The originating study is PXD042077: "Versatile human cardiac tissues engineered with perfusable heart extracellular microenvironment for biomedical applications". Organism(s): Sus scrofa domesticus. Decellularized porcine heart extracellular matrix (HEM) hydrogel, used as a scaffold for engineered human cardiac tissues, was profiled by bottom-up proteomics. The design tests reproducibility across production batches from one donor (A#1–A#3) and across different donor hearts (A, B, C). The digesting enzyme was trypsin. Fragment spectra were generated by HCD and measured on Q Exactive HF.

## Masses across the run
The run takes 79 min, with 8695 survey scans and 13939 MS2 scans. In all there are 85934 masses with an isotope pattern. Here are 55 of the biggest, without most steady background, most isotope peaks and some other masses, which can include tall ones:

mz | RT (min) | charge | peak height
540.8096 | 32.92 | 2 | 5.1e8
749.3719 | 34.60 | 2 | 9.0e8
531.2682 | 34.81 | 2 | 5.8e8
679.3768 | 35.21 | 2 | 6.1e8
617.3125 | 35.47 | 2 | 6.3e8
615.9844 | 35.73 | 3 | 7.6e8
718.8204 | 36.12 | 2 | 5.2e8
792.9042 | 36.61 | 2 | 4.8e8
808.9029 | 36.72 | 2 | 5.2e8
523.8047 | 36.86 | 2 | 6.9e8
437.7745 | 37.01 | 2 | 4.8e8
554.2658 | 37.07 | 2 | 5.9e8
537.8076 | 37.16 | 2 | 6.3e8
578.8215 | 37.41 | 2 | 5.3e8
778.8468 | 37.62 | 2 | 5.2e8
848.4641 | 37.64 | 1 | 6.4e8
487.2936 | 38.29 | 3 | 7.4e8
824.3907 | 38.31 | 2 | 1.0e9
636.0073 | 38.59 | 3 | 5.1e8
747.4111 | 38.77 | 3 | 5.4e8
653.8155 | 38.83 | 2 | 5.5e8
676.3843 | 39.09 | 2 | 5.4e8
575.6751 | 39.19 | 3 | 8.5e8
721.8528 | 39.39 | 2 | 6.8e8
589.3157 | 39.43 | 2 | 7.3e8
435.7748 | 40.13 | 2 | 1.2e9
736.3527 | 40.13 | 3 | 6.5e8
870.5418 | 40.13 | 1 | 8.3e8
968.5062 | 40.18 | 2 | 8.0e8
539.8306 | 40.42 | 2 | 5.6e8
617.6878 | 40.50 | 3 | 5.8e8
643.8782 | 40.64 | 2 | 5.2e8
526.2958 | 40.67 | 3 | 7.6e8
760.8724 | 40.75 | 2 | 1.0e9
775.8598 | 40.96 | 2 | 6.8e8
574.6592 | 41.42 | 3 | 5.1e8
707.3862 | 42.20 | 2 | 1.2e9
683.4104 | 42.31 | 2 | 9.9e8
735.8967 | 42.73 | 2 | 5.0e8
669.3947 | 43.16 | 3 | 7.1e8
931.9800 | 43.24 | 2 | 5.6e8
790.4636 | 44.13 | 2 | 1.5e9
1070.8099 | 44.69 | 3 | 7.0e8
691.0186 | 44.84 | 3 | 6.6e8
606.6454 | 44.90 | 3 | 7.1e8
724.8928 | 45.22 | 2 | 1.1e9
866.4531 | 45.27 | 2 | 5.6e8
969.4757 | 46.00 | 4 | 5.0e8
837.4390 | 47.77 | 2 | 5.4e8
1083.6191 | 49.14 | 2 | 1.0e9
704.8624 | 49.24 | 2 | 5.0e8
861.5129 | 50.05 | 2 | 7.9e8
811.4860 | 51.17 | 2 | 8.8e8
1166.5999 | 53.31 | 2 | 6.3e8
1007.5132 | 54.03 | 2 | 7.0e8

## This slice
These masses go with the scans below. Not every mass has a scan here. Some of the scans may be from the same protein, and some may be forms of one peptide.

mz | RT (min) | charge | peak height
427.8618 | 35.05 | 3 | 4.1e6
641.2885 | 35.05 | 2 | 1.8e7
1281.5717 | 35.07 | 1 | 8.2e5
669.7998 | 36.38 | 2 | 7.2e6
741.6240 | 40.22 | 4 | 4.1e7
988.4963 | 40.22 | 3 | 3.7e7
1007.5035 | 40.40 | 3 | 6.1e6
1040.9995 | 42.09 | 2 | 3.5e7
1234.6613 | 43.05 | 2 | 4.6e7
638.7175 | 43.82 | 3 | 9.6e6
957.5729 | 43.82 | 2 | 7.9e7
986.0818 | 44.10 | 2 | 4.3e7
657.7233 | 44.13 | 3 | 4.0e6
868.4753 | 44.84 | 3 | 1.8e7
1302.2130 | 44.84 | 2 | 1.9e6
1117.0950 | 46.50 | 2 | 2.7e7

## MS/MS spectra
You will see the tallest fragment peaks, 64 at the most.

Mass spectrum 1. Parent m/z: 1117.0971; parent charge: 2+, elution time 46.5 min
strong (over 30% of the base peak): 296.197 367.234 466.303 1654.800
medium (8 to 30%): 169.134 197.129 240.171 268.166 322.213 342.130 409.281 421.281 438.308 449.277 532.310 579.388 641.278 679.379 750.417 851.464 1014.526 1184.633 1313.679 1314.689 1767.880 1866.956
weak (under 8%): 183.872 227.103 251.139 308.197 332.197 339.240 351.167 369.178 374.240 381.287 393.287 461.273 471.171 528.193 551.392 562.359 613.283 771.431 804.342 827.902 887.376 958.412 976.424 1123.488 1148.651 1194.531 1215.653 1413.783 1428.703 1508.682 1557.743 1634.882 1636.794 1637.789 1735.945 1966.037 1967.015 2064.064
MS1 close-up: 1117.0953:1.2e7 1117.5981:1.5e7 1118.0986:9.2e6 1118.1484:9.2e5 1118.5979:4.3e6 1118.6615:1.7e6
Fragment matches: 466.303 (b4) | 1654.800 (y15) | 367.234 (b3) | 296.197 (int(PVV)) | 268.166 (b2) | 579.388 (b5) | 197.129 (int(PV)) | 1014.526 (y9) | 1767.880 (y16) | 409.281 (int(PVVL)) | 679.379 (y6) | 851.464 (y8) | 240.171 (a2) | 169.134 (int(PV-28)) | 438.308 (a4) | 750.417 (y7) | 1314.689 (y12+i) | 1184.633 (y11) | 641.278 (int(PEDEGI)) | 532.310 (y5) | 342.130 (int(PED)) | 1313.679 (y12) | 1866.956 (y17) | 461.273 (y4) | 1637.789 (y15-18+i) | 1428.703 (y13) | 827.902 (y15(2+)) | 551.392 (a5) | 471.171 (int(PEDE)) | 339.240 (a3) | 528.193 (int(PEDEG)) | 1636.794 (y15-18) | 1557.743 (y14) | 227.103 (int(PE)) | 1966.037 (y18) | 374.240 (y3)
Rank 1: (+57.02)-IPVVLPEDEGIYTAFASNIK
Estimated confidence: toss-up
From: Titin (A0A8D0P1X1), if the peptide is right

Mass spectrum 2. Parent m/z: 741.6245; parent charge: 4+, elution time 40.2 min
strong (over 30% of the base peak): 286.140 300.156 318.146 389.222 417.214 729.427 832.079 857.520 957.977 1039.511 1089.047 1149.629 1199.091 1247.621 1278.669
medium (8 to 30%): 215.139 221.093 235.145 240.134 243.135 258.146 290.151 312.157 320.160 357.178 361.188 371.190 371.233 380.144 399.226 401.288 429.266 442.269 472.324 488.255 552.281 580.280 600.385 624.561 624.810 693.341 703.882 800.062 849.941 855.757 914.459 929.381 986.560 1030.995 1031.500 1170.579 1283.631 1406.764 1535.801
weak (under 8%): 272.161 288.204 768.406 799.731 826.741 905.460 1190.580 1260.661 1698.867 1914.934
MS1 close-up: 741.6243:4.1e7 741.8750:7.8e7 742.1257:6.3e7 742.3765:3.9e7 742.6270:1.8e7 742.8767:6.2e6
Fragment matches: 1039.511 (y16(2+)) | 318.146 (int(PGY)) | 286.140 (b3) | 832.079 (y20(3+)) | 957.977 (y15(2+)) | 300.156 (int(GEI)) | 1199.091 (y19(2+)) | 1089.047 (y17(2+)) | 1149.629 (y9) | 1278.669 (y10) | 1247.621 (y20(2+)) | 729.427 (y6) | 857.520 (y7) | 417.214 (int(PGYV)) | 600.385 (y5) | 986.560 (y8) | 849.941 (y13(2+)) | 371.190 (int(GEIA)) | 1406.764 (y11) | 1170.579 (y18(2+)) | 472.324 (y4) | 914.459 (y14(2+)) | 703.882 (y11(2+)) | 580.280 (int(PGYVY)) | 215.139 (int(EI-28)) | 243.135 (int(EI)) | 800.062 (y19(3+)+i) | 1535.801 (y12) | 258.146 (a3) | 1031.500 (y16-17(2+)+i) | 855.757 (y21(3+)) | 399.226 (b4) | 380.144 (int(YSE)) | 693.341 (y16(3+)) | 320.160 (int(GYV)) | 1030.995 (y16-17(2+)) | 401.288 (y3) | 429.266 (y7(2+)) | 221.093 (int(GY)) | 1698.867 (y13) | 799.731 (y19(3+)) | 1260.661 (y10-18) | 1190.580 (y19-17(2+)) | 1914.934 (y15) | 288.204 (y2) | 768.406 (y12(2+)) | 905.460 (y14-18(2+))
Rank 1: VGEIAPGYVYSEYEKEYEKEQALIR
Estimated confidence: near certain
From: Titin (A0A8D0P1X1)

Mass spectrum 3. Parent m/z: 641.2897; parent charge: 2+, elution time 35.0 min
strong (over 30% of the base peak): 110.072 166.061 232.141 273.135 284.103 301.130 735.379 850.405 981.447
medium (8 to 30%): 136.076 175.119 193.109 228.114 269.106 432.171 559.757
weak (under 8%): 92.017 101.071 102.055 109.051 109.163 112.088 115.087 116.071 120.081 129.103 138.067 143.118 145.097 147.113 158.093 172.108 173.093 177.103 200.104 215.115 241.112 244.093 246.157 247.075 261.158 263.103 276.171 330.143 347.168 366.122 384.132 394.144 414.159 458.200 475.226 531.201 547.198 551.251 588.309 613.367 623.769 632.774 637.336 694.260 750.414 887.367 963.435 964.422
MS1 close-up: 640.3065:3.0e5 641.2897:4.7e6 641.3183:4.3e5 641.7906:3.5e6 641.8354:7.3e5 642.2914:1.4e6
Fragment matches: 301.130 (b2) | 981.447 (y8) | 232.141 (y2) | 110.072 (imm(H)) | 273.135 (a2) | 850.405 (y7) | 735.379 (y6) | 559.757 (y9(2+)) | 136.076 (imm(Y)) | 432.171 (b3) | 269.106 (int(HM)) | 175.119 (y1) | 588.309 (y5) | 120.081 (imm(F)) | 475.226 (y4) | 158.093 (y1-17) | 394.144 (int(MDF)) | 384.132 (int(HMD)) | 547.198 (b4) | 347.168 (y3) | 112.088 (imm(R-17)) | 414.159 (b3-18) | 101.071 (imm(Q)) | 241.112 (int(HM-28)) | 964.422 (y8-17) | 458.200 (y4-17) | 247.075 (int(MD)) | 531.201 (int(HMDF)) | 215.115 (y2-17) | 632.774 (precursor-17(2+)) | 261.158 (int(FL)) | 963.435 (y8-18) | 694.260 (b5) | 330.143 (y3-17) | 263.103 (int(DF)) | 244.093 (int(QD))
Rank 1: YHMDFLQDGR
Estimated confidence: near certain
From: Titin (A0A8D0P1X1)

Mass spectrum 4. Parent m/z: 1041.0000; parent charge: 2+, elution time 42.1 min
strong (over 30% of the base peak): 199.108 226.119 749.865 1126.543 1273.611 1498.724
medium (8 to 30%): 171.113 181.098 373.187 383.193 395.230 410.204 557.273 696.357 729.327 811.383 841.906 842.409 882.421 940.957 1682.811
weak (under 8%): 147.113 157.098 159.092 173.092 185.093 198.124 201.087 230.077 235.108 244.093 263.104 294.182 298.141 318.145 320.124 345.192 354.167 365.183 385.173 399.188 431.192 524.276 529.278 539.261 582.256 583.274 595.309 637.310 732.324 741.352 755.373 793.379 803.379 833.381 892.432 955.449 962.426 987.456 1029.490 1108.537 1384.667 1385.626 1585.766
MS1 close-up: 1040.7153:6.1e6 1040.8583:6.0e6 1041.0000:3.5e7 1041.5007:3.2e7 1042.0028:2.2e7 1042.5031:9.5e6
Fragment matches: 1126.543 (y10) | 1498.724 (y13) | 749.865 (y13(2+)) | 226.119 (int(PQ)) | 199.108 (int(PT)) | 1273.611 (y11) | 1682.811 (y15) | 842.409 (y15(2+)+i) | 373.187 (int(PQF)) | 841.906 (y15(2+)) | 171.113 (int(PT-28)) | 696.357 (y6) | 557.273 (int(PSPQF)) | 383.193 (int(PTPS)) | 811.383 (y7) | 395.230 (y3) | 410.204 (int(PSPQ)) | 882.421 (y8) | 940.957 (y17(2+)) | 181.098 (int(PT-18)) | 185.093 (int(PS)) | 201.087 (b2) | 1585.766 (y14) | 431.192 (int(PFAD)) | 173.092 (a2) | 1108.537 (y10-18) | 294.182 (y2) | 595.309 (y5) | 157.098 (int(PS-28)) | 892.432 (y16(2+)) | 637.310 (y11(2+)) | 298.141 (b3) | 741.352 (y13-17(2+)) | 524.276 (y4) | 399.188 (b4) | 1029.490 (y9) | 793.379 (y14(2+)) | 955.449 (b9) | 147.113 (y1) | 198.124 (int(PQ-28)) | 583.274 (b6)
Rank 1: AEPTPSPQFPFADTAETFK
Estimated confidence: near certain
From: Titin (A0A8D0P1X1)

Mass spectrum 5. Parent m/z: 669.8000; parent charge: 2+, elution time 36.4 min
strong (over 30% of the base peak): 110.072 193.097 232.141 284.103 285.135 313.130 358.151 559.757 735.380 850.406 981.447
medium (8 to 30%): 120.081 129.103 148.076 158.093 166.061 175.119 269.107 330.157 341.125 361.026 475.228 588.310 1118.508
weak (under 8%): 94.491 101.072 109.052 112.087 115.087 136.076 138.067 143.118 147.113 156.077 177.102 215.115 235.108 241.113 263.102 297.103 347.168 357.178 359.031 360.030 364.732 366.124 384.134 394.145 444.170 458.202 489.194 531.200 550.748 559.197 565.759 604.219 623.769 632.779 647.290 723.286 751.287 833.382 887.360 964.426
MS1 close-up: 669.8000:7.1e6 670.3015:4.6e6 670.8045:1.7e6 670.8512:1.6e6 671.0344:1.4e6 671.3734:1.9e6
Compared with scan 3, the neutral mass is about 57.02 Da heavier. The peaks in common include scan 3's y2, y3, y4, y5, y6, y7, y8 and y9(2+). Moved by the same mass: that scan's b2 to 358.151, b3 to 489.194, b4 to 604.219, b5 to 751.287.
Fragment matches: 981.447 (y8) | 193.097 (a1) | 232.141 (y2) | 110.072 (imm(H)) | 850.406 (y7) | 358.151 (b2) | 735.380 (y6) | 559.757 (y9(2+)) | 330.157 (a2) | 269.107 (int(HM)) | 1118.508 (y9) | 175.119 (y1) | 120.081 (imm(F)) | 588.310 (y5) | 475.228 (y4) | 158.093 (y1-17) | 347.168 (y3) | 604.219 (b4) | 136.076 (imm(Y)) | 384.134 (int(HMD)) | 241.113 (int(HM-28)) | 101.072 (imm(Q)) | 394.145 (int(MDF)) | 458.202 (y4-17) | 489.194 (b3) | 751.287 (b5) | 215.115 (y2-17) | 112.087 (imm(R-17)) | 531.200 (int(HMDF)) | 964.426 (y8-17) | 833.382 (y7-17) | 235.108 (int(DF-28)) | 357.178 (int(LQD)) | 263.102 (int(DF)) | 550.748 (y9-18(2+))
Rank 1: (+57.02)-YHMDFLQDGR
Estimated confidence: very likely
From: Titin (A0A8D0P1X1)

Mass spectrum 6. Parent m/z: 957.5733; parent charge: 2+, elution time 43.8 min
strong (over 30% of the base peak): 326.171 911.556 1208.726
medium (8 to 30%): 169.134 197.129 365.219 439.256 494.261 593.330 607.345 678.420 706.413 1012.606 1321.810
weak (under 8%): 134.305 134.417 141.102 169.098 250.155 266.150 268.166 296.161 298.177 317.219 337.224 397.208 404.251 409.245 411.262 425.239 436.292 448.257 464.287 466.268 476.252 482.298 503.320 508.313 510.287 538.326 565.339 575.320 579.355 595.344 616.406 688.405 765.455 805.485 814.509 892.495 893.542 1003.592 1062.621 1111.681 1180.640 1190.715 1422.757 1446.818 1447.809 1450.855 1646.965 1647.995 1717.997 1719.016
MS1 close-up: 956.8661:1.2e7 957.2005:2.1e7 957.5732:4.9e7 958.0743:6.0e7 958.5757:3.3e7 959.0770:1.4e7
Fragment matches: 1208.726 (y12) | 911.556 (y9) | 326.171 (int(PVE)) | 197.129 (b2) | 439.256 (int(PVEI)) | 593.330 (b6) | 706.413 (b7) | 169.134 (a2) | 607.345 (int(PAPVEI)) | 494.261 (int(PAPVE)) | 1012.606 (y10) | 678.420 (a7) | 365.219 (b4) | 1321.810 (y13) | 404.251 (y4) | 411.262 (int(IPVT)) | 268.166 (b3) | 508.313 (int(PPTLV)) | 397.208 (int(APVE)) | 169.098 (int(PA)) | 1450.855 (y14) | 464.287 (b5) | 1003.592 (b10) | 565.339 (a6) | 575.320 (b6-18) | 337.224 (a4) | 814.509 (y8) | 298.177 (int(PVT)) | 893.542 (y9-18) | 1190.715 (y12-18) | 409.245 (int(PPTL)) | 595.344 (int(PPTLVS)) | 503.320 (y5) | 436.292 (a5) | 250.155 (b3-18) | 688.405 (b7-18) | 1111.681 (y11) | 266.150 (int(PAP)) | 296.161 (int(TPP)) | 1717.997 (y17) | 141.102 (int(PA-28)) | 1646.965 (y16) | 616.406 (y6) | 317.219 (y3)
Rank 1: VPAPVEIPVTPPTLVSGLK
Estimated confidence: near certain
From: Titin (A0A8D0P1X1)

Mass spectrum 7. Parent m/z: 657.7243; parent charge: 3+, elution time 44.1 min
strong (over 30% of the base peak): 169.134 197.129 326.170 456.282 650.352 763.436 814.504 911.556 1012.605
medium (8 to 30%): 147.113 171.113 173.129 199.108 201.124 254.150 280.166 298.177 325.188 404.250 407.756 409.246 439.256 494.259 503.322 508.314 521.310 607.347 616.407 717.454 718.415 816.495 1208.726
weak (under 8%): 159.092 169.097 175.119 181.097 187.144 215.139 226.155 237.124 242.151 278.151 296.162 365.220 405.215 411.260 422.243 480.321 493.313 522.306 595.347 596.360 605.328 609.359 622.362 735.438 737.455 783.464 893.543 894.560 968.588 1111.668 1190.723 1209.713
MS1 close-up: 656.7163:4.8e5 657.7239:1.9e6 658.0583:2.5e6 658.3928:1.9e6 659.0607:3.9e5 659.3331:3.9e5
Compared with scan 6, this peptide measures about 57.02 Da heavier. Shared peaks include that scan's y4, y5, y6, y8, y9, y10, y11 and y12. Moved by the same mass: that scan's b2 to 254.150, b3 to 325.188, b4 to 422.243, b5 to 521.310, b6 to 650.352.
Fragment matches: 911.556 (y9) | 650.352 (b6) | 763.436 (b7) | 456.282 (y9(2+)) | 814.504 (y8) | 1012.605 (y10) | 169.134 (int(PV-28)) | 326.170 (int(PVE)) | 197.129 (int(PV)) | 325.188 (b3) | 254.150 (b2) | 439.256 (int(PVEI)) | 298.177 (int(PVT)) | 521.310 (b5) | 407.756 (y8(2+)) | 494.259 (int(PAPVE)) | 404.250 (y4) | 607.347 (int(PAPVEI)) | 508.314 (int(PPTLV)) | 280.166 (int(PVT-18)) | 717.454 (y7) | 1208.726 (y12) | 173.129 (int(VT-28)) | 171.113 (int(GL)) | 409.246 (int(PPTL)) | 201.124 (int(VT)) | 503.322 (y5) | 616.407 (y6) | 199.108 (int(TP)) | 147.113 (y1) | 226.155 (a2) | 735.438 (a7) | 187.144 (int(TL-28)) | 411.260 (int(IPVT)) | 365.220 (int(PAPV)) | 1111.668 (y11) | 493.313 (a5) | 181.097 (int(TP-18)) | 1190.723 (y12-18) | 422.243 (b4) | 893.543 (y9-18) | 296.162 (int(TPP)) | 595.347 (int(PPTLVS)) | 278.151 (int(TPP-18)) | 169.097 (int(PA)) | 215.139 (int(TL))
Rank 1: (+57.02)-VPAPVEIPVTPPTLVSGLK
Estimated confidence: likely
From: Titin (A0A8D0P1X1), if the peptide is right

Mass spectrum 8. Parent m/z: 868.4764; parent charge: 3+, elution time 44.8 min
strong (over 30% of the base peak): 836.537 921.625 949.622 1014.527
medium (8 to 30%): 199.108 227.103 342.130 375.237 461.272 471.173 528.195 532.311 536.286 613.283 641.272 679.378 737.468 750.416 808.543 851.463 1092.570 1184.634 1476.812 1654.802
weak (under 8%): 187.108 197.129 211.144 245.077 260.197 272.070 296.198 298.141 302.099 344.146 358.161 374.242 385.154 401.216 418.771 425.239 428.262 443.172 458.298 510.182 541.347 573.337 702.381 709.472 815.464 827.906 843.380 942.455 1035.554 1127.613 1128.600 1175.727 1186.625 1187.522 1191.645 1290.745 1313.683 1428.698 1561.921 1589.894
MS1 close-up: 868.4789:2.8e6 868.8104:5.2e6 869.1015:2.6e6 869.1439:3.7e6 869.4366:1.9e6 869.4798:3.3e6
Fragment matches: 949.622 (b9) | 836.537 (b8) | 1014.527 (y9) | 921.625 (a9) | 342.130 (int(PED)) | 851.463 (y8) | 737.468 (b7) | 750.416 (y7) | 679.378 (y6) | 808.543 (a8) | 461.272 (y4) | 1476.812 (b14) | 532.311 (y5) | 1184.634 (y11) | 528.195 (int(PEDEG)) | 471.173 (int(PEDE)) | 227.103 (int(PE)) | 1654.802 (y15) | 199.108 (int(PE-28)) | 1290.745 (b12) | 541.347 (b5) | 374.242 (y3) | 1127.613 (y10) | 428.262 (b4) | 1428.698 (y13) | 302.099 (int(DEG)) | 827.906 (y15(2+)) | 709.472 (a7) | 245.077 (int(ED)) | 1589.894 (b15) | 197.129 (int(PV)) | 1175.727 (b11) | 1313.683 (y12) | 418.771 (b8(2+)) | 296.198 (int(PVV)) | 211.144 (int(IP)) | 260.197 (y2)
Rank 1: ASLRIPVVLPEDEGIYTAFASNIK
Estimated confidence: near certain
From: Titin (A0A8D0P1X1)

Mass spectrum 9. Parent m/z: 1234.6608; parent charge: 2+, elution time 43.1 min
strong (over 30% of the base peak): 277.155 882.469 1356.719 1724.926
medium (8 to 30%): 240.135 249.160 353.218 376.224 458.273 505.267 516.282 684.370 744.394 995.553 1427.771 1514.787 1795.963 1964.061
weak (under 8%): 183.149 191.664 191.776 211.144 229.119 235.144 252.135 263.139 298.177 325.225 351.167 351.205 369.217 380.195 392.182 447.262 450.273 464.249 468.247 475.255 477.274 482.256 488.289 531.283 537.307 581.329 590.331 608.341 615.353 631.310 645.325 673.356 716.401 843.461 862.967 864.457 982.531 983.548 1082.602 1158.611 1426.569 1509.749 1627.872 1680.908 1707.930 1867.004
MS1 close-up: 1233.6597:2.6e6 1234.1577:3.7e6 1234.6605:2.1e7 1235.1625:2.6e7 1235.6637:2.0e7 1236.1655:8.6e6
Fragment matches: 1724.926 (y16) | 1356.719 (y12) | 882.469 (y8) | 277.155 (b2) | 1964.061 (y19) | 458.273 (y4) | 240.135 (int(PAA)) | 1514.787 (y14) | 249.160 (a2) | 744.394 (b7) | 684.370 (y6) | 995.553 (y9) | 376.224 (b3) | 505.267 (b4) | 1795.963 (y17) | 353.218 (int(AAPL)) | 229.119 (int(VE)) | 862.967 (y16(2+)) | 450.273 (int(PAAPL)) | 369.217 (int(APLS)) | 982.531 (y19(2+)) | 1867.004 (y18) | 673.356 (b6) | 392.182 (int(YVE)) | 298.177 (int(PLS)) | 1158.611 (y10) | 537.307 (int(PAAPLS)) | 1627.872 (y15) | 475.255 (int(PTYI)) | 477.274 (a4) | 864.457 (y8-18) | 263.139 (int(YV)) | 716.401 (a7) | 183.149 (int(PL-28)) | 211.144 (int(PL)) | 235.144 (int(YV-28))
Rank 1: LYVEPAAPLSAPTYIPTPEPVSR
Estimated confidence: near certain
From: Titin (A0A8D0P1X1)

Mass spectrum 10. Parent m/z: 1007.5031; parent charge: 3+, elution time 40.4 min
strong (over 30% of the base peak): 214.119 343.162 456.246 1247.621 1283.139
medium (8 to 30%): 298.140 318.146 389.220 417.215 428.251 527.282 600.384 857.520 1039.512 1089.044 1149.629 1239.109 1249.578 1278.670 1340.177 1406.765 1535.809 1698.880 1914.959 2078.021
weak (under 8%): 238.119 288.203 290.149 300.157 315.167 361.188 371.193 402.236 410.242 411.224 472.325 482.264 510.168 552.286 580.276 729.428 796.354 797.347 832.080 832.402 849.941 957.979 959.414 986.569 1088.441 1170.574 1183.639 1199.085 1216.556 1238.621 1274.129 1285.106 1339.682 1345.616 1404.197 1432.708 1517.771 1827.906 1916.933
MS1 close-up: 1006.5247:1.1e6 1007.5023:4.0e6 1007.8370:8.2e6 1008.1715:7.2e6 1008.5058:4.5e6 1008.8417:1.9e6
Fragment matches: none made
Rank 1: no reliable match

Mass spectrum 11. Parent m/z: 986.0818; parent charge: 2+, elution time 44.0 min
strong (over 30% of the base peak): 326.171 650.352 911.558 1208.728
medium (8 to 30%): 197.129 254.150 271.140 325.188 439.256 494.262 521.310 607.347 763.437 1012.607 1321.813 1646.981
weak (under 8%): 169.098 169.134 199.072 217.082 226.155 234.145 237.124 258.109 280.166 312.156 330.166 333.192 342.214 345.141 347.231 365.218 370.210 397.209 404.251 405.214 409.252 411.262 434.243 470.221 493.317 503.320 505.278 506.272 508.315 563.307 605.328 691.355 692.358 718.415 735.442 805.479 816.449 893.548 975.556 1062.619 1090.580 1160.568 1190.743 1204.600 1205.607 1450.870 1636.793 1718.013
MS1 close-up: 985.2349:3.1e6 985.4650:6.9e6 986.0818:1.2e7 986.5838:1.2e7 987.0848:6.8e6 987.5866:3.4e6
Relative to scan 6, the neutral mass is about 57.02 Da heavier. Shared peaks include scan 6's y4, y5, y9, y10, y12, y13, y16 and y17. Shifted by that mass: that scan's b2 to 254.150, b3 to 325.188, b5 to 521.310, b6 to 650.352, b7 to 763.437.
Fragment matches: 1208.728 (y12) | 911.558 (y9) | 650.352 (b6) | 326.171 (int(PVE)) | 325.188 (b3) | 254.150 (b2) | 439.256 (int(PVEI)) | 763.437 (b7) | 494.262 (int(PAPVE)) | 1012.607 (y10) | 1646.981 (y16) | 521.310 (b5) | 197.129 (int(PV)) | 1321.813 (y13) | 607.347 (int(PAPVEI)) | 226.155 (a2) | 169.134 (int(PV-28)) | 411.262 (int(IPVT)) | 508.315 (int(PPTLV)) | 365.218 (int(PAPV)) | 1718.013 (y17) | 169.098 (int(PA)) | 404.251 (y4) | 493.317 (a5) | 503.320 (y5) | 735.442 (a7) | 893.548 (y9-18) | 397.209 (int(APVE))
Rank 1: (+57.02)-VPAPVEIPVTPPTLVSGLK
Estimated confidence: likely
From: Titin (A0A8D0P1X1), if the peptide is right

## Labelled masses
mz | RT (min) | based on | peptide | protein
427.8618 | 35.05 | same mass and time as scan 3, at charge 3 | YHMDFLQDGR | Titin (A0A8D0P1X1)
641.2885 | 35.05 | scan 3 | YHMDFLQDGR | Titin (A0A8D0P1X1)
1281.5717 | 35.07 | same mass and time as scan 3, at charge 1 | YHMDFLQDGR | Titin (A0A8D0P1X1)
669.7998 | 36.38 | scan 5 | (+57.02)-YHMDFLQDGR | Titin (A0A8D0P1X1)
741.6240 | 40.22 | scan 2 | VGEIAPGYVYSEYEKEYEKEQALIR | Titin (A0A8D0P1X1)
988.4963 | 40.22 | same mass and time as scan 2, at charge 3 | VGEIAPGYVYSEYEKEYEKEQALIR | Titin (A0A8D0P1X1)
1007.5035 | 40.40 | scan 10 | no label | -
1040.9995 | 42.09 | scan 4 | AEPTPSPQFPFADTAETFK | Titin (A0A8D0P1X1)
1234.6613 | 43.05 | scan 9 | LYVEPAAPLSAPTYIPTPEPVSR | Titin (A0A8D0P1X1)
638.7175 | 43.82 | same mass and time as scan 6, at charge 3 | VPAPVEIPVTPPTLVSGLK | Titin (A0A8D0P1X1)
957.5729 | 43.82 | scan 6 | VPAPVEIPVTPPTLVSGLK | Titin (A0A8D0P1X1)
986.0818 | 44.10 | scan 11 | (+57.02)-VPAPVEIPVTPPTLVSGLK (uncertain) | Titin (A0A8D0P1X1), if the peptide is right
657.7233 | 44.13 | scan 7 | (+57.02)-VPAPVEIPVTPPTLVSGLK (uncertain) | Titin (A0A8D0P1X1), if the peptide is right
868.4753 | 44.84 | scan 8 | ASLRIPVVLPEDEGIYTAFASNIK | Titin (A0A8D0P1X1)
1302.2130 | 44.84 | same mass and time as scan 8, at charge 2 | ASLRIPVVLPEDEGIYTAFASNIK | Titin (A0A8D0P1X1)
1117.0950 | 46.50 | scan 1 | (+57.02)-IPVVLPEDEGIYTAFASNIK (uncertain) | Titin (A0A8D0P1X1), if the peptide is right

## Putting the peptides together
- Scans 2, 3, 4, 5, 6, 8 and 9: 6 peptides of Titin (A0A8D0P1X1). These scans cover residues 828-846, 887-905, 1157-1181, 1292-1325 and 1334-1356 of its 27034 residues. Scans 1, 7 and 11 may belong here too.